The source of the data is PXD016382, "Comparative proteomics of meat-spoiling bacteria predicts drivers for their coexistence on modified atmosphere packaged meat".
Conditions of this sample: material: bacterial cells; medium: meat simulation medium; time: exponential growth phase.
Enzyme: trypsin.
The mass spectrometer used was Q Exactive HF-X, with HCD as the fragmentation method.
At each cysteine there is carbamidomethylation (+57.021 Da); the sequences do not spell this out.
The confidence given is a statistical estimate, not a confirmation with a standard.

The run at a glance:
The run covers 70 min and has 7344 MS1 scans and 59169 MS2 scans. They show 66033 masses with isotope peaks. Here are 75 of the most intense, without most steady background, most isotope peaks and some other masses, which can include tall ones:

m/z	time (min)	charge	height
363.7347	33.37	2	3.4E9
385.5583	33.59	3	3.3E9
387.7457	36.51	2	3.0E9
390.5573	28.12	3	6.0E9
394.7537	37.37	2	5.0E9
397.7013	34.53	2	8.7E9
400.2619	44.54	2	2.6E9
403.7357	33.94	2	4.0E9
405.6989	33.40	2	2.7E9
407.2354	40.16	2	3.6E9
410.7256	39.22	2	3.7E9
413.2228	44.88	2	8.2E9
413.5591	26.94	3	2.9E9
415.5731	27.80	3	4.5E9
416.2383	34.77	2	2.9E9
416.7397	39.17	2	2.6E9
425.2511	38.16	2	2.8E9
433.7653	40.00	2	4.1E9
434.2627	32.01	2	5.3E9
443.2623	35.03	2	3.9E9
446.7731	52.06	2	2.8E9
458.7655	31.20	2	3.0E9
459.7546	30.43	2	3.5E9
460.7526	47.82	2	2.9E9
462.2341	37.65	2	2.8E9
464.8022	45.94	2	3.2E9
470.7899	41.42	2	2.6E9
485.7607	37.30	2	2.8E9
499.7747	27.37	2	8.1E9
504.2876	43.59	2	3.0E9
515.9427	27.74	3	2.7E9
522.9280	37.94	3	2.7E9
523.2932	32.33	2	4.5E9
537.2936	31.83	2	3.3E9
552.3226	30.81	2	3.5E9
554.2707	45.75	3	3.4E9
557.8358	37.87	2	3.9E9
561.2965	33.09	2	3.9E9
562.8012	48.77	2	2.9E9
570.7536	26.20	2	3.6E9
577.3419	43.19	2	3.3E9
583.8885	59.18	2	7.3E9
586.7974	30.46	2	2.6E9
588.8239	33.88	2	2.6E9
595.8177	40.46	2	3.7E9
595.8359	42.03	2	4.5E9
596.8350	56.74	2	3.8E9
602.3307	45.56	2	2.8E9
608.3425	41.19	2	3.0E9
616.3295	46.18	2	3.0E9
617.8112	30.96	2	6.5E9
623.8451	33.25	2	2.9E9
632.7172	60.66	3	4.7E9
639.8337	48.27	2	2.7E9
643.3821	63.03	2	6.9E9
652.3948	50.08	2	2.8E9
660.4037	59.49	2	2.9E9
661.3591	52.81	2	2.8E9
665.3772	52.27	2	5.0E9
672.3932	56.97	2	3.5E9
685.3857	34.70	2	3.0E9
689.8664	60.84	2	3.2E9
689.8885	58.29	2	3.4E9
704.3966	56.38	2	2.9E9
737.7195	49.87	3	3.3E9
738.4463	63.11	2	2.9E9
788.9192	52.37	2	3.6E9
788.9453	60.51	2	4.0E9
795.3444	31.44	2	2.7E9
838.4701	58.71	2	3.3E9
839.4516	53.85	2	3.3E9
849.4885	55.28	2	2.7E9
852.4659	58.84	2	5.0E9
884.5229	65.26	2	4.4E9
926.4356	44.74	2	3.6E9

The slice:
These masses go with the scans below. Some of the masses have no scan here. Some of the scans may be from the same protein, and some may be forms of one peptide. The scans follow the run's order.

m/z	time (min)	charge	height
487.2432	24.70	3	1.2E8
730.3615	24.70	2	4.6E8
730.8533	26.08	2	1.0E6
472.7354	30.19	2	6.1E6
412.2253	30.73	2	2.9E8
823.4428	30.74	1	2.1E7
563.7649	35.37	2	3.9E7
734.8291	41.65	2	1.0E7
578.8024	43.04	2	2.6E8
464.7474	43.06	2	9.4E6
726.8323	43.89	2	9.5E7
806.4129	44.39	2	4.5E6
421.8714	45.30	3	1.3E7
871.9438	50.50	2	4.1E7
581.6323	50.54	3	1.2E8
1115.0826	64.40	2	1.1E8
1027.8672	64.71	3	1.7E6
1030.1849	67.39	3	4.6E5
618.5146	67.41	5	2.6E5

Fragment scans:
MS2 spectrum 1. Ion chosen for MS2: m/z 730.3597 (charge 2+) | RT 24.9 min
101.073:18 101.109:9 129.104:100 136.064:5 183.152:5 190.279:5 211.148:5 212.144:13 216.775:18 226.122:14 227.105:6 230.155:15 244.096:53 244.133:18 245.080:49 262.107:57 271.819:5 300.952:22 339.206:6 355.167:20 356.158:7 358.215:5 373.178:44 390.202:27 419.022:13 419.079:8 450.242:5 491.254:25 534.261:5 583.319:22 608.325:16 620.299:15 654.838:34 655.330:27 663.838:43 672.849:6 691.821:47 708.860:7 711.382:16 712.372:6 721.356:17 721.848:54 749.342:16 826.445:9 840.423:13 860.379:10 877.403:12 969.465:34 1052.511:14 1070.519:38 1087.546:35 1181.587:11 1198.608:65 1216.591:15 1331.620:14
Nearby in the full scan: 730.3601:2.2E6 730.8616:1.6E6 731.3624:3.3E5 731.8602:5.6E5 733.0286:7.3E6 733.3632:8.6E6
Peptide: KDEPIQEETKQD
Assignment confidence: 0.99
From: DNA-directed RNA polymerase subunit beta (rpoB, A0A1D2JV75)
Peak identities: 262.11 y2, 390.20 y3, 491.25 y4, 620.30 y5, 749.34 y6, 877.40 y7, 1087.55 y9, 1216.59 y10, 1331.62 y11, 244.13 b2, 373.18 b3, 583.32 b5, 711.38 b6, 840.42 b7, 969.47 b8, 1070.52 b9, 1198.61 b10, 663.84 b11++, 244.10 y2-H2O, 245.08 y2-NH3, 860.38 y7-NH3, 226.12 b2-H2O, 227.11 b2-NH3, 355.17 b3-H2O, 1052.51 b9-H2O, 1181.59 b10-NH3, 654.84 b11-H2O++, 655.33 b11-NH3++, 101.11 a1, 721.36 precursor-H2O++, 721.85 precursor-NH3++, 183.15 int PI-CO, 211.15 int PI, 212.14 int TK-H2O, 230.16 int TK, 339.21 int PIQ, 358.22 int TKQ, 101.07 Q immonium

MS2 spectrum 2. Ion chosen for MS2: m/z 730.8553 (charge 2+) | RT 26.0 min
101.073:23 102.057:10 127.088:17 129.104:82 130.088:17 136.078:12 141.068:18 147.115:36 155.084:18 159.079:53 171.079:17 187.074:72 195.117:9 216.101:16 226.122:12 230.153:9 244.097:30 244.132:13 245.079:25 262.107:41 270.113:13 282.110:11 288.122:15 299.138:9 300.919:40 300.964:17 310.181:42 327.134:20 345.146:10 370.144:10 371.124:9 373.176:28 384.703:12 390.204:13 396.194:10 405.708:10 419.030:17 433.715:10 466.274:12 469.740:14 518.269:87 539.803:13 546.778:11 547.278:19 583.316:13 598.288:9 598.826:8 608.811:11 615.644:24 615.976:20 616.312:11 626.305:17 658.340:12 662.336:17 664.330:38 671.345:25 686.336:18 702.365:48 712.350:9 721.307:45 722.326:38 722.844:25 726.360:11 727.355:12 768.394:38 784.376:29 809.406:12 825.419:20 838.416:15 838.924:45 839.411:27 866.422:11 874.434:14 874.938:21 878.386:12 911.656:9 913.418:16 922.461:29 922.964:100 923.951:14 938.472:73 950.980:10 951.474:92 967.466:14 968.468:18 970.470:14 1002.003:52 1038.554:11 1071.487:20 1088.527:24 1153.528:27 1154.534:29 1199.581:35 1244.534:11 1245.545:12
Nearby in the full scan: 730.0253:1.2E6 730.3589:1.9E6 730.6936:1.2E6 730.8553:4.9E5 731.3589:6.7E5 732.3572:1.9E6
Relative to scan 1, the neutral mass is about 0.99 Da heavier. Shared peaks include that scan's b2, b3, b5, y2 and y3. Moved by the same mass, divided by the ion's charge: that scan's b9 to 1071.49, b11++ to 664.33, y7 to 878.39, y9 to 1088.53.
Peptide: KDEPIQ(deam)EETKQD
Assignment confidence: 0.80
From: DNA-directed RNA polymerase subunit beta (rpoB, A0A1D2JV75), if the peptide is right
Peak identities: 262.11 y2, 390.20 y3, 878.39 y7, 1088.53 y9, 244.13 b2, 373.18 b3, 583.32 b5, 1071.49 b9, 664.33 b11++, 244.10 y2-H2O, 245.08 y2-NH3, 226.12 b2-H2O, 101.07 Q immonium, 102.06 E immonium

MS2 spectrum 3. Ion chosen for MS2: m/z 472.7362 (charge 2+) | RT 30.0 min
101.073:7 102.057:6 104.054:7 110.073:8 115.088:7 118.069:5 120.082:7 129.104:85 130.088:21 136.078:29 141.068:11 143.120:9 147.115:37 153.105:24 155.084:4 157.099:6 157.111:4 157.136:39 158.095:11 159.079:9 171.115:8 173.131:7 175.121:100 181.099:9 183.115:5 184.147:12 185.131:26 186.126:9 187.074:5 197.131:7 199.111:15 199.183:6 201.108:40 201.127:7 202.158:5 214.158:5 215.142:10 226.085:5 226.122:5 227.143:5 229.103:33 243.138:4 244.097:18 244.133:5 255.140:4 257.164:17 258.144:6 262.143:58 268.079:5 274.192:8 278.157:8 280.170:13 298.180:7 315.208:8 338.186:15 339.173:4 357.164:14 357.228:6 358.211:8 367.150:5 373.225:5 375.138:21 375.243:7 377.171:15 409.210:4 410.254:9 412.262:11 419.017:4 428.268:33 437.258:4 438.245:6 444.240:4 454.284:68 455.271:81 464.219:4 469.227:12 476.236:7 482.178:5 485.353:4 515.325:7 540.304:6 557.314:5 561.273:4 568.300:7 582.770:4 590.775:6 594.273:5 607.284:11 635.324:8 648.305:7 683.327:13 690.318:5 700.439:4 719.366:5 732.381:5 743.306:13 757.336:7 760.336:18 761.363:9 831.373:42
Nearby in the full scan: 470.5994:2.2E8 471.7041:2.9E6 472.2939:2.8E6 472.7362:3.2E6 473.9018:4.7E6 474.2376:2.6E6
Peptide: LAH(ox)MVDDK
Assignment confidence: 0.50
Also possible: LAHM(ox)VDDK (confidence 0.45)
From: DNA-directed RNA polymerase subunit beta (rpoB, A0A1D2JV75)
Peak identities (first sequence): 147.12 y1, 262.14 y2, 377.17 y3, 476.24 y4, 607.28 y5, 760.34 y6, 831.37 y7, 185.13 b2, 338.19 b3, 469.23 b4, 568.30 b5, 683.33 b6, 129.10 y1-H2O, 130.09 y1-NH3, 244.13 y2-H2O, 743.31 y6-NH3, 157.14 a2, 540.30 a5, 464.22 precursor-NH3++, 104.05 M immonium, 110.07 H immonium

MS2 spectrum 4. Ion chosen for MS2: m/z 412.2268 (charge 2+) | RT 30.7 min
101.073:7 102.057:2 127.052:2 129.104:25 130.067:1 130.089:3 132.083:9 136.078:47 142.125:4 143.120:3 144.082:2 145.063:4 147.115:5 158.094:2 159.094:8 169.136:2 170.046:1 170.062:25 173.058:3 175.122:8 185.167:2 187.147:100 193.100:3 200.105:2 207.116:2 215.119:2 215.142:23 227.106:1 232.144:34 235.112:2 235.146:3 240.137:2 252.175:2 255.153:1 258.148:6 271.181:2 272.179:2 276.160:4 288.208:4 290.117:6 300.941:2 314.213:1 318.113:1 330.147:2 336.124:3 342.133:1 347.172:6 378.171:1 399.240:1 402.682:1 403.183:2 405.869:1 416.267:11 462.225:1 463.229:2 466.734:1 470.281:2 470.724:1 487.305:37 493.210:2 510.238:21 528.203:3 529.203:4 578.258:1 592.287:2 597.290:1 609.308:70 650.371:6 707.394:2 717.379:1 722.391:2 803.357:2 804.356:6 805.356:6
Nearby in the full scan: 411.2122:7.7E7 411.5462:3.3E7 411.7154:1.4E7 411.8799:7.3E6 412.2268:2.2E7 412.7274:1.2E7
Peptide: TIVYDGR
Assignment confidence: 0.99
From: DNA-directed RNA polymerase subunit beta (rpoB, A0A1D2JV75)
Peak identities: 175.12 y1, 232.14 y2, 347.17 y3, 510.24 y4, 609.31 y5, 722.39 y6, 215.14 b2, 314.21 b3, 158.09 y1-NH3, 215.12 y2-NH3, 330.15 y3-NH3, 493.21 y4-NH3, 187.15 a2, 378.17 int VYD, 136.08 Y immonium
Probably mixed in: DGYAQIR (2+), giving 173.06 b2, 288.21 y2, 336.12 b3, 416.27 y3, 487.31 y4, 650.37 y5, 707.39 y6

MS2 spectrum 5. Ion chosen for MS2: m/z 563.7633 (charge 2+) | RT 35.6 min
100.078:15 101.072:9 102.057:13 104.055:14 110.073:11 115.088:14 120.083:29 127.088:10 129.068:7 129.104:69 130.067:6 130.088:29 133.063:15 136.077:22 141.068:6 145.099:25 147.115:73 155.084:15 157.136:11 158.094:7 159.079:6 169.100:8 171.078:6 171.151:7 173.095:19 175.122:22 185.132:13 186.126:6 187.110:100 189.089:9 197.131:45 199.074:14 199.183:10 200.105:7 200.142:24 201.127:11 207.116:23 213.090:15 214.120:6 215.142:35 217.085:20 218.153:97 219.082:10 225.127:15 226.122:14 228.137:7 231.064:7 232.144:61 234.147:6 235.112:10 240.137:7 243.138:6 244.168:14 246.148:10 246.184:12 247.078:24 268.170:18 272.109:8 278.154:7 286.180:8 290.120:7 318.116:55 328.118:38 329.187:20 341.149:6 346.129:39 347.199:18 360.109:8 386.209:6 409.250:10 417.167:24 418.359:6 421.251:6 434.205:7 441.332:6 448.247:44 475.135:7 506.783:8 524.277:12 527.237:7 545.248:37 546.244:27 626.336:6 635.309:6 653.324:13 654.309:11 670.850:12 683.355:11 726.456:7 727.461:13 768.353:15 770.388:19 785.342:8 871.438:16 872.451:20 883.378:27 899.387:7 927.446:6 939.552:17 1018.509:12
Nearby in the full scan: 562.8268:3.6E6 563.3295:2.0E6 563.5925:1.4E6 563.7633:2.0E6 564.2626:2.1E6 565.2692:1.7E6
Peptide: ELDDEDYVK via the M+1 peak
Assignment confidence: 0.99
From: DNA-directed RNA polymerase subunit beta (rpoB, A0A1D2JV75)
Peak identities: 147.12 y1, 246.18 y2, 409.25 y3, 524.28 y4, 653.32 y5, 768.35 y6, 883.38 y7, 243.14 b2, 129.10 y1-H2O, 130.09 y1-NH3, 635.31 y5-H2O, 225.13 b2-H2O, 102.06 a1, 215.14 a2, 136.08 Y immonium

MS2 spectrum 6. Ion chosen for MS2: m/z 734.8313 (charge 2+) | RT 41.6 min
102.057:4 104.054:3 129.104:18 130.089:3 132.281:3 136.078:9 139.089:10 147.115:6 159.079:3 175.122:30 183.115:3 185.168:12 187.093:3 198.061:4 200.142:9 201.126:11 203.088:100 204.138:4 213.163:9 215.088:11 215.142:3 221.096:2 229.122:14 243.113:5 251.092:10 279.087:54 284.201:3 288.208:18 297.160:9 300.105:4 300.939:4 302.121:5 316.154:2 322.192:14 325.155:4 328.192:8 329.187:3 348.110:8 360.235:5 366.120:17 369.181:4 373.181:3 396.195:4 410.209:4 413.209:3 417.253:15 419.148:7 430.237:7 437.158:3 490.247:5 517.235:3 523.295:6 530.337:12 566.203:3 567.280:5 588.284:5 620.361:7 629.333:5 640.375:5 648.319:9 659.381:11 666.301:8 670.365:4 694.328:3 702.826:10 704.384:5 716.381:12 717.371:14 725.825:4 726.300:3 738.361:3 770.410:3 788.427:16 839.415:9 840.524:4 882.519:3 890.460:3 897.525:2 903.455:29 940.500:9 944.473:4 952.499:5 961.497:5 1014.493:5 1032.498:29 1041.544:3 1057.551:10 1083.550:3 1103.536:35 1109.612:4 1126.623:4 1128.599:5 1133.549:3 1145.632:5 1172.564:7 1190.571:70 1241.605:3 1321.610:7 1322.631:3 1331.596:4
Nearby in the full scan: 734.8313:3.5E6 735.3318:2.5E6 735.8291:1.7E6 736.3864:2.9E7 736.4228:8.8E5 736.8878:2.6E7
Peptide: M(ox)MSAEDEEIELR
Assignment confidence: 0.85
Also possible: MM(ox)SAEDEEIELR (confidence 0.10)
From: DNA-directed RNA polymerase subunit beta (rpoB, A0A1D2JV75)
Peak identities (first sequence): 175.12 y1, 288.21 y2, 417.25 y3, 530.34 y4, 659.38 y5, 788.43 y6, 903.46 y7, 1032.50 y8, 1103.54 y9, 1190.57 y10, 1321.61 y11, 279.09 b2, 366.12 b3, 437.16 b4, 566.20 b5, 770.41 y6-H2O, 1014.49 y8-H2O, 1172.56 y10-H2O, 215.09 b2-CH4SO, 302.12 b3-CH4SO, 348.11 b3-H2O, 419.15 b4-H2O, 251.09 a2, 702.83 precursor-CH4SO++, 725.83 precursor-H2O++, 159.08 int SA, 102.06 E immonium, 104.05 M immonium

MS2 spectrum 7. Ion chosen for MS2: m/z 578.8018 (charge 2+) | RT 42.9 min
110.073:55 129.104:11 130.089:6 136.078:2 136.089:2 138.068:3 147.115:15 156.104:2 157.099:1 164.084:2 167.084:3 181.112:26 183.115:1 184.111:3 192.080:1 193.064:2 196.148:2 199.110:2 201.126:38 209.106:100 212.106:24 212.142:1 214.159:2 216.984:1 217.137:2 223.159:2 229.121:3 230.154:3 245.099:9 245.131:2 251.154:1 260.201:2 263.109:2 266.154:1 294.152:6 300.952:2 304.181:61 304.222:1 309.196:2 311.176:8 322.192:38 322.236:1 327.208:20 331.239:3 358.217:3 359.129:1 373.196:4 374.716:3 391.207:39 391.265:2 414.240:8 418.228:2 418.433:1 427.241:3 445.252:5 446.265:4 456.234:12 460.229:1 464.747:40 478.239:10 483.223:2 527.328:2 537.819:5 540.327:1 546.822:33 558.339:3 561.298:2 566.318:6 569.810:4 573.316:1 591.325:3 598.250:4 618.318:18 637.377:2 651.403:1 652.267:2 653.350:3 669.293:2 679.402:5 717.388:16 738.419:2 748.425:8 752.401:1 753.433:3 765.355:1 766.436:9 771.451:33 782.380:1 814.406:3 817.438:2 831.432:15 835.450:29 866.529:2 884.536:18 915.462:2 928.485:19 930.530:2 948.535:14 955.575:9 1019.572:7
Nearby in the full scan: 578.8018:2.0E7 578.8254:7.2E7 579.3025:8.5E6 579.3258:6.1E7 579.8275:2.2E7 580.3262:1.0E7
Peptide: DIPNVGDDALK
Assignment confidence: 0.99
From: DNA-directed RNA polymerase subunit beta (rpoB, A0A1D2JV75)
Peak identities: 147.12 y1, 260.20 y2, 331.24 y3, 446.27 y4, 561.30 y5, 618.32 y6, 717.39 y7, 831.43 y8, 928.49 y9, 464.75 y9++, 229.12 b2, 129.10 y1-H2O, 130.09 y1-NH3, 814.41 y8-NH3, 456.23 y9-NH3++, 201.13 a2, 311.18 int PNV
Probably mixed in: HALPFLSPM(ox)K (2+), giving 209.11 b2, 294.15 y2, 322.19 b3, 391.21 y3, 478.24 y4, 566.32 b5, 591.33 y5, 679.40 b6, 766.44 b7, 835.45 y7, 948.54 y8, 1019.57 y9

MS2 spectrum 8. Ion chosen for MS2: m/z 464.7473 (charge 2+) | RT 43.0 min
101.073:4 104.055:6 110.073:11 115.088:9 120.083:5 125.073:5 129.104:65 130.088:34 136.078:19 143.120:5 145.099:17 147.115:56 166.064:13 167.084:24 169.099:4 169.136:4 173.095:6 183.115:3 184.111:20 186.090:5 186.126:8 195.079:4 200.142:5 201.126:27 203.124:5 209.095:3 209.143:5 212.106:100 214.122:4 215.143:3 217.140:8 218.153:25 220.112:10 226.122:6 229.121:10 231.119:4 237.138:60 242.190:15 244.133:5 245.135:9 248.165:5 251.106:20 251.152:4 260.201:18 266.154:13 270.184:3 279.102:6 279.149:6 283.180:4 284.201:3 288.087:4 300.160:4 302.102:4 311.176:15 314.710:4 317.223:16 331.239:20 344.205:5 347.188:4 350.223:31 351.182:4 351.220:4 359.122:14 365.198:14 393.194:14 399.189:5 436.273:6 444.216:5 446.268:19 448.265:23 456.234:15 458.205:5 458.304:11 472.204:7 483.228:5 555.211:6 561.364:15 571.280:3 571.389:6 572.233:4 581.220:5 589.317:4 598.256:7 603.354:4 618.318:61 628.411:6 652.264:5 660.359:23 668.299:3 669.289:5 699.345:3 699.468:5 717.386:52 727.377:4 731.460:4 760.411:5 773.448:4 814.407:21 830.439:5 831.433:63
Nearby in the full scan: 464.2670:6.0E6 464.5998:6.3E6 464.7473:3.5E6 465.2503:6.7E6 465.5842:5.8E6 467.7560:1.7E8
Relative to scan 7, this peptide measures about 228.11 Da lighter. The two peak together, so the shorter may have broken off the longer in the ion source. The peaks in common include that scan's y1, y2, y3, y4, y6, y7 and y8.
Peptide: PNVGDDALK
Assignment confidence: 0.99
From: DNA-directed RNA polymerase subunit beta (rpoB, A0A1D2JV75)
Peak identities: 147.12 y1, 260.20 y2, 331.24 y3, 446.27 y4, 618.32 y6, 717.39 y7, 831.43 y8, 212.11 b2, 311.18 b3, 483.23 b5, 598.26 b6, 669.29 b7, 129.10 y1-H2O, 130.09 y1-NH3, 242.19 y2-H2O, 814.41 y8-NH3, 195.08 b2-NH3, 652.26 b7-NH3, 184.11 a2, 283.18 a3, 456.23 precursor-NH3++, 186.13 int NV-CO, 214.12 int NV, 288.09 int GDD, 300.16 int DAL, 302.10 int DDA, 359.12 int GDDA

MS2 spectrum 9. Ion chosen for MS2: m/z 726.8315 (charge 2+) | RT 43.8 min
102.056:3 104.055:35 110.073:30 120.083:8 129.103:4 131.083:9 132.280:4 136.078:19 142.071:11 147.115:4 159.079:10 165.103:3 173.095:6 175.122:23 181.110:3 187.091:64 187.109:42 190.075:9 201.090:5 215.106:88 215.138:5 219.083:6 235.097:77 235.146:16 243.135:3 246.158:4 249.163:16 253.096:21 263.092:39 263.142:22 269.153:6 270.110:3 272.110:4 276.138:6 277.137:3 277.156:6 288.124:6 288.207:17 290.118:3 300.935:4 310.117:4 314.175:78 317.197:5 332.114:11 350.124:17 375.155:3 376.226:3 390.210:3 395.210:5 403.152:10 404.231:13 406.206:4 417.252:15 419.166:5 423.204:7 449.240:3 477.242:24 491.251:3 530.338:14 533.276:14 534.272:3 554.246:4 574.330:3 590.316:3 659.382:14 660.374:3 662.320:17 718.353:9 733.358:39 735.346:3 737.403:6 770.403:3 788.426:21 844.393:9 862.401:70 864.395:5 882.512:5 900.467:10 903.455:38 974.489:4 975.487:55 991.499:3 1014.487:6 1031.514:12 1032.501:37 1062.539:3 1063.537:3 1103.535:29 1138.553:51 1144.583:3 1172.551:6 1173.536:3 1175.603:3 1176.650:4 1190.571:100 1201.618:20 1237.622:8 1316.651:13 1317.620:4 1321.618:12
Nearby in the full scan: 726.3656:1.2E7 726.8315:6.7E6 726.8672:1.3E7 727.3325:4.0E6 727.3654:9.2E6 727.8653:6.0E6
Against scan 6, the neutral mass is about 16.00 Da lighter. Recurring here: that scan's y4, y5, y6, y7, y8, y9, y10 and y11. Shifted by that mass: scan 6's b2 to 263.09, b3 to 350.12.
Peptide: MMSAEDEEIELR
Assignment confidence: 0.99
From: DNA-directed RNA polymerase subunit beta (rpoB, A0A1D2JV75)
Peak identities: 175.12 y1, 288.21 y2, 417.25 y3, 530.34 y4, 659.38 y5, 788.43 y6, 903.46 y7, 1032.50 y8, 1103.54 y9, 1190.57 y10, 1321.62 y11, 263.09 b2, 350.12 b3, 1014.49 y8-H2O, 1172.55 y10-H2O, 1173.54 y10-NH3, 332.11 b3-H2O, 403.15 b4-H2O, 235.10 a2, 270.11 int SAE-H2O, 288.12 int SAE, 419.17 int MSAE, 102.06 E immonium, 104.06 M immonium
Probably mixed in: HDGLMYYTIGQR (2+), giving 253.10 b2, 310.12 b3, 423.20 b4, 554.25 b5, 737.40 y6, 900.47 y7, 1031.51 y8, 1201.62 y10, 1316.65 y11

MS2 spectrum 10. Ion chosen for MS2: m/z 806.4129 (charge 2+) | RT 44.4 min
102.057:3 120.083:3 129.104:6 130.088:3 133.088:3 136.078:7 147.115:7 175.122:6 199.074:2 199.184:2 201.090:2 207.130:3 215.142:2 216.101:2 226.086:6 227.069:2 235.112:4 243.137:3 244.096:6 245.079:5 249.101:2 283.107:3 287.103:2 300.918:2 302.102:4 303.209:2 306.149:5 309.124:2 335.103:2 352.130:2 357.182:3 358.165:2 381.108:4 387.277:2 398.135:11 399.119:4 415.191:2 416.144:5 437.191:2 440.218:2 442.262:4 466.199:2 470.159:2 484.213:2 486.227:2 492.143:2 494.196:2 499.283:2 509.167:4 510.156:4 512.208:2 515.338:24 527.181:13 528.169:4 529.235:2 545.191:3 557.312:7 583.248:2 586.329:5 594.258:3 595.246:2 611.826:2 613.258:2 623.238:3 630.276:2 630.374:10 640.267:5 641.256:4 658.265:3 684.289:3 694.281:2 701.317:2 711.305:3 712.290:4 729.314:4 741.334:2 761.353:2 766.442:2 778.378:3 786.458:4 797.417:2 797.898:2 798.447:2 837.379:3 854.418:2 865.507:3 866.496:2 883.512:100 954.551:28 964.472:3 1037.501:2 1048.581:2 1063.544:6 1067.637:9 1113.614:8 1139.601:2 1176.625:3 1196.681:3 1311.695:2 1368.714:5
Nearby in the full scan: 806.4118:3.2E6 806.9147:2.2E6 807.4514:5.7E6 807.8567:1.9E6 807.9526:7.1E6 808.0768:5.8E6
Peptide: ENGDELAPGVN(deam)QLVR
Assignment confidence: 0.99
From: DNA-directed RNA polymerase subunit beta (rpoB, A0A1D2JV75)
Peak identities: 175.12 y1, 387.28 y3, 515.34 y4, 786.46 y7, 883.51 y8, 442.26 y8++, 954.55 y9, 1067.64 y10, 1196.68 y11, 244.10 b2, 416.14 b4, 545.19 b5, 729.31 b7, 226.09 b2-H2O, 227.07 b2-NH3, 283.11 b3-H2O, 398.14 b4-H2O, 399.12 b4-NH3, 527.18 b5-H2O, 528.17 b5-NH3, 640.27 b6-H2O, 641.26 b6-NH3, 711.31 b7-H2O, 712.29 b7-NH3, 102.06 a1, 216.10 a2, 701.32 a7, 797.90 precursor-NH3++, 215.14 int EL-CO, 243.14 int EL, 245.08 int DE, 287.10 int NGD, 302.10 int GDE, 357.18 int N(deam)QL, 358.17 int DEL, 415.19 int GDEL

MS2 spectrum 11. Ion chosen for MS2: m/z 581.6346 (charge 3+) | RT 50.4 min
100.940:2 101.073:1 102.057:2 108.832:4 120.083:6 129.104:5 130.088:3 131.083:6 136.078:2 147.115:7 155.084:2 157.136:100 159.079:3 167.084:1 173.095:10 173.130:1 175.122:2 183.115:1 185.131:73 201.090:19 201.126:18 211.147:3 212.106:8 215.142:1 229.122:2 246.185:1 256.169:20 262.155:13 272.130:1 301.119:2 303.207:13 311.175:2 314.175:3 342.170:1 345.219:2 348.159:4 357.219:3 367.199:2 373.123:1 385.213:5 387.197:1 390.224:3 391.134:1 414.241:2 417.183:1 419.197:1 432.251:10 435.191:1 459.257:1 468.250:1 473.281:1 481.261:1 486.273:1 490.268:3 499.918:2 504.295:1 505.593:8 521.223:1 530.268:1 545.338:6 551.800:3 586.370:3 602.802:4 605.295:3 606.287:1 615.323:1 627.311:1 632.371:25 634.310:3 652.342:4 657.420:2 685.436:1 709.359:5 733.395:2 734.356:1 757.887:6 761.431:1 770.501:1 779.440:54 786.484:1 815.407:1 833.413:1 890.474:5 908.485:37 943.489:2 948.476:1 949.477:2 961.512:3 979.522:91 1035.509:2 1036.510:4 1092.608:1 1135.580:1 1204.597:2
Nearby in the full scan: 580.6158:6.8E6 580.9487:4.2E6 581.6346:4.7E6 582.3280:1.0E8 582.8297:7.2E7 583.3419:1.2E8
Compared with scan 7, the neutral mass is about 586.29 Da heavier. Recurring here: scan 7's b2. Moved by the same mass, divided by the ion's charge: that scan's y1 to 733.40 (y6 here), y6 to 1204.60 (y11 here), y9++ to 757.89 (y14++ here).
Peptide: DIPNVGDDALKDLDSR
Assignment confidence: 0.90
From: DNA-directed RNA polymerase subunit beta (rpoB, A0A1D2JV75)
Peak identities: 175.12 y1, 262.16 y2, 490.27 y4, 605.30 y5, 733.40 y6, 367.20 y6++, 459.26 y8++, 1204.60 y11, 602.80 y11++, 652.34 y12++, 709.36 y13++, 757.89 y14++, 505.59 y14+++, 229.12 b2, 627.31 b12++, 201.13 a2

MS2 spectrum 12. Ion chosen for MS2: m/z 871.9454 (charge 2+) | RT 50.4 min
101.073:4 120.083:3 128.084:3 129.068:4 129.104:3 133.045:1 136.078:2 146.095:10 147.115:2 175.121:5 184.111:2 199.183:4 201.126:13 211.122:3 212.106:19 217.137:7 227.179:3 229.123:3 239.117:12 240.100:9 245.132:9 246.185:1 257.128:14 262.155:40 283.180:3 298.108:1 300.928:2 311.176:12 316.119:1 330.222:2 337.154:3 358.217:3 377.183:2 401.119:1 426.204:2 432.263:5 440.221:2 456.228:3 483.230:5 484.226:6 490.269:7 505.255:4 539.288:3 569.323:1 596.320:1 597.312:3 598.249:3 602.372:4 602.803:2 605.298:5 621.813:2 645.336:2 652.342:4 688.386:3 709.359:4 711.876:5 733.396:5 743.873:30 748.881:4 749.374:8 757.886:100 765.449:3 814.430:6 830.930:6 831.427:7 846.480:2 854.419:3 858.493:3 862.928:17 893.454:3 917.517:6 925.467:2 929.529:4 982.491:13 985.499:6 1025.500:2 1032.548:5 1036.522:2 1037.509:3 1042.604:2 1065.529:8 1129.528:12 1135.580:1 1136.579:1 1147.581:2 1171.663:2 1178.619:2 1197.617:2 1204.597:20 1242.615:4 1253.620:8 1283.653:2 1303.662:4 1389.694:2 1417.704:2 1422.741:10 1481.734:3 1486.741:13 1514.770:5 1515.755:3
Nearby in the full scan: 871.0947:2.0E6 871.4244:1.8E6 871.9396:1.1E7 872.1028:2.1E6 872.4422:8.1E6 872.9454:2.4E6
Same neutral mass as scan 11, in a different charge state and at about the same time. Recurring here: that scan's y4, y5, y6, y11, y11++, y12++, y13++ and y14++.
Peptide: DIPNVGDDALKDLDSR
Assignment confidence: 0.99
From: DNA-directed RNA polymerase subunit beta (rpoB, A0A1D2JV75)
Peak identities: 175.12 y1, 262.16 y2, 377.18 y3, 490.27 y4, 605.30 y5, 733.40 y6, 846.48 y7, 917.52 y8, 1032.55 y9, 1147.58 y10, 1204.60 y11, 602.80 y11++, 1303.66 y12, 652.34 y12++, 1417.70 y13, 709.36 y13++, 1514.77 y14, 757.89 y14++, 814.43 y15++, 229.12 b2, 440.22 b4, 539.29 b5, 1253.62 b12, 1481.73 b14, 748.88 y14-H2O++, 749.37 y14-NH3++, 201.13 a2, 184.11 int PN-CO, 212.11 int PN, 311.18 int PNV, 483.23 int PNVGD

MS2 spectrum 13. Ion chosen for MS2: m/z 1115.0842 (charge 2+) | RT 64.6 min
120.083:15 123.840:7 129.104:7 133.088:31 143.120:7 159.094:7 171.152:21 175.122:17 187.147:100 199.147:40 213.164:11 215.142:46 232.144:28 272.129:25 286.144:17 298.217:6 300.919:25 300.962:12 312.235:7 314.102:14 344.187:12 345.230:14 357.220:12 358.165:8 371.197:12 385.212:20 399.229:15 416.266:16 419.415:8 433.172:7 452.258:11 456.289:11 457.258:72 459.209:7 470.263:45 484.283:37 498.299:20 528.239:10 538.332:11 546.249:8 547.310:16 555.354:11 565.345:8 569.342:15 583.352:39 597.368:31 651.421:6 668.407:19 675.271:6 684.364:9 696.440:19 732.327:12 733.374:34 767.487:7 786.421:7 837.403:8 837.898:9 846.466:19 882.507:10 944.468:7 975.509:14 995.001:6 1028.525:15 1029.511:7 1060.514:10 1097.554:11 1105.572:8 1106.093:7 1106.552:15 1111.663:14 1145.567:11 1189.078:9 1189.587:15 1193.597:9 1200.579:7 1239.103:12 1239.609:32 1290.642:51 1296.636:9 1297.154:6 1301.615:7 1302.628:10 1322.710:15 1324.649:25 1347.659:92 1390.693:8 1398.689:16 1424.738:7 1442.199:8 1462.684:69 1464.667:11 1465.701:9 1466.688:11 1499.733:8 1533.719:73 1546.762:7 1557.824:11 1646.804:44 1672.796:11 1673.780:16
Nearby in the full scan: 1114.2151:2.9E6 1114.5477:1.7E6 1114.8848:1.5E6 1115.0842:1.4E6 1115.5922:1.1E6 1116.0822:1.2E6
Peptide: VVVGDILADGPSMELGEMALGR
Assignment confidence: 0.99
From: DNA-directed RNA polymerase subunit beta (rpoB, A0A1D2JV75)
Peak identities: 175.12 y1, 232.14 y2, 345.23 y3, 416.27 y4, 547.31 y5, 733.37 y7, 846.47 y8, 975.51 y9, 1106.55 y10, 1193.60 y11, 1290.64 y12, 1347.66 y13, 1462.68 y14, 1533.72 y15, 1646.80 y16, 199.15 b2, 298.22 b3, 470.26 b5, 583.35 b6, 696.44 b7, 767.49 b8, 882.51 b9, 452.26 b5-H2O, 565.35 b6-H2O, 171.15 a2, 1106.09 precursor-H2O++, 272.13 int VGD, 286.14 int GDI, 371.20 int VVGD, 385.21 int VGDI, 399.23 int GDIL

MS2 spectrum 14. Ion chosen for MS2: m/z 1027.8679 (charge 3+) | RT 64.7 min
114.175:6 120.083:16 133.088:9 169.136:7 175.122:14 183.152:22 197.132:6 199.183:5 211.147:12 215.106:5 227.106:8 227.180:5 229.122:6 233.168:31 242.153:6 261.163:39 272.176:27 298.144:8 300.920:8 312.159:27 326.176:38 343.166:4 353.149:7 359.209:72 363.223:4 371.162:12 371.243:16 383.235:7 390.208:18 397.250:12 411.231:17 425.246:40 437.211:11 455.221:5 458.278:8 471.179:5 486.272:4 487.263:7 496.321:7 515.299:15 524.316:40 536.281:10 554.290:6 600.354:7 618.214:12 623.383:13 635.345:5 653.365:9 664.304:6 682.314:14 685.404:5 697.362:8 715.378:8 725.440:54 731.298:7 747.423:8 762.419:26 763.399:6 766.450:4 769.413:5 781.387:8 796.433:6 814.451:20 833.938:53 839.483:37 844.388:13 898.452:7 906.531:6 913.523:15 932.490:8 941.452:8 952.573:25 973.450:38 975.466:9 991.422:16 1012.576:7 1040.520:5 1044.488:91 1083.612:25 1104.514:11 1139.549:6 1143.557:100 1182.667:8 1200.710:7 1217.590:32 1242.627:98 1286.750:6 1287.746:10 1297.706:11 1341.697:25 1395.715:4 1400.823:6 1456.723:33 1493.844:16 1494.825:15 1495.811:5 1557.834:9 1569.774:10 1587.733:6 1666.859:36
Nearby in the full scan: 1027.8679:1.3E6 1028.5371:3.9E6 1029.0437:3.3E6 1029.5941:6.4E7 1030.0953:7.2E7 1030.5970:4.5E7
Peptide: ILPEEDM(ox)PYLPDGTPVDVMLNPLGVPSR via the M+1 peak
Assignment confidence: 0.95
From: DNA-directed RNA polymerase subunit beta (rpoB, A0A1D2JV75)
Peak identities: 175.12 y1, 359.21 y3, 458.28 y4, 515.30 y5, 725.44 y7, 363.22 y7++, 839.48 y8, 952.57 y9, 1083.61 y10, 1182.67 y11, 1297.71 y12, 1493.84 y14, 747.42 y14++, 932.49 y18++, 227.18 b2, 844.39 b7, 941.45 b8, 1104.51 b9, 1217.59 b10, 1587.73 b14, 199.18 a2, 312.16 int PVD, 326.18 int LPD, 371.16 int PDGT, 411.23 int PVDV, 471.18 int PEED, 618.21 int PEEDM(ox)

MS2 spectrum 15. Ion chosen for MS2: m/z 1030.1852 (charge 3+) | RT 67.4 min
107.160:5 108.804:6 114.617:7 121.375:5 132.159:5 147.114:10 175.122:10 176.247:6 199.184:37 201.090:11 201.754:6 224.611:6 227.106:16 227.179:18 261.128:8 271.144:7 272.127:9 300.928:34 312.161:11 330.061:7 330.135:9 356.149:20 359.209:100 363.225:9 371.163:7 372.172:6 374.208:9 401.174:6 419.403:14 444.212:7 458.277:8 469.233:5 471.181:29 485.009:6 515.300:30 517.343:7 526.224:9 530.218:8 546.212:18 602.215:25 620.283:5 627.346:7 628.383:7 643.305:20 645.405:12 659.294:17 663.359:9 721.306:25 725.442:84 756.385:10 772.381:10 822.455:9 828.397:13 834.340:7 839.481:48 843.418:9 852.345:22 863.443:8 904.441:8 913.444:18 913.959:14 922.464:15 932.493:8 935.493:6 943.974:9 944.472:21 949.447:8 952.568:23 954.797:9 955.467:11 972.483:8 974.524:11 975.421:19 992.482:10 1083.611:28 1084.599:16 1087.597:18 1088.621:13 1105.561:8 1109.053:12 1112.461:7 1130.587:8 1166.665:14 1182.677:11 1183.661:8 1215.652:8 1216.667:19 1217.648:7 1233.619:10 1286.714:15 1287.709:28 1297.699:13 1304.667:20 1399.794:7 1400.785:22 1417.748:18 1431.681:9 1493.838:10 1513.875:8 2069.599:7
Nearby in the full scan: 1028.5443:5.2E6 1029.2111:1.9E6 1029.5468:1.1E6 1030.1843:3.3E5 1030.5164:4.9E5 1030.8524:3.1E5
Peptide: ILPEEDMPYLPDGTPVDVMLNPLGVPSR plus an aluminium ion in place of three protons (+23.958 Da), site not determined
Assignment confidence: 0.90
From: DNA-directed RNA polymerase subunit beta (rpoB, A0A1D2JV75)
Peak identities: 175.12 y1, 359.21 y3, 458.28 y4, 515.30 y5, 628.38 y6, 725.44 y7, 363.23 y7++, 839.48 y8, 952.57 y9, 1083.61 y10, 1182.68 y11, 1297.70 y12, 1493.84 y14, 932.49 y18++, 1431.68 y26++, 954.80 y26+++, 992.48 y27+++, 227.18 b2, 721.31 b6, 852.35 b7, 1112.46 b9, 822.46 y8-NH3, 1233.62 y23-NH3++, 834.34 b7-H2O, 199.18 a2, 312.16 int PVD, 371.16 int PDGT

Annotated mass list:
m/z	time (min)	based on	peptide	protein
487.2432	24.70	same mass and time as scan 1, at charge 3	KDEPIQEETKQD	rpoB
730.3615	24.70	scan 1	KDEPIQEETKQD	rpoB
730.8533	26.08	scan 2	KDEPIQ(deam)EETKQD (uncertain)	rpoB, if the peptide is right
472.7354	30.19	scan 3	LAH(ox)MVDDK (site uncertain)	rpoB
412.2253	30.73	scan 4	TIVYDGR	rpoB
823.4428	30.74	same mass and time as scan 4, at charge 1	TIVYDGR	rpoB
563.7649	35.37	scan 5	ELDDEDYVK via the M+1 peak	rpoB
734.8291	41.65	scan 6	M(ox)MSAEDEEIELR (site uncertain)	rpoB
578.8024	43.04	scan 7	DIPNVGDDALK	rpoB
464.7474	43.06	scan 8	PNVGDDALK	rpoB
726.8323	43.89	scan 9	MMSAEDEEIELR	rpoB
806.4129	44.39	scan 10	ENGDELAPGVN(deam)QLVR	rpoB
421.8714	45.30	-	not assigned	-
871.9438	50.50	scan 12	DIPNVGDDALKDLDSR	rpoB
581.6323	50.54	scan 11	DIPNVGDDALKDLDSR	rpoB
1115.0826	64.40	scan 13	VVVGDILADGPSMELGEMALGR	rpoB
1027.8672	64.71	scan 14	ILPEEDM(ox)PYLPDGTPVDVMLNPLGVPSR via the M+1 peak	rpoB
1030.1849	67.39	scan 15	ILPEEDMPYLPDGTPVDVMLNPLGVPSR with an aluminium ion in place of three protons (+23.958 Da) (unlocalised)	rpoB
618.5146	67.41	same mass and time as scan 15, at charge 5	ILPEEDMPYLPDGTPVDVMLNPLGVPSR with an aluminium ion in place of three protons (+23.958 Da) (unlocalised)	rpoB

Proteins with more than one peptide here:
- Scans 1, 3, 4, 5, 6, 7, 8, 9, 10, 11, 12, 13, 14 and 15: 11 peptides of DNA-directed RNA polymerase subunit beta (rpoB, A0A1D2JV75). These scans cover residues 734-755, 810-825, 894-908, 936-963, 1013-1019, 1038-1045, 1142-1162 and 1175-1186 of its 1186 residues. Scan 2 may belong here too.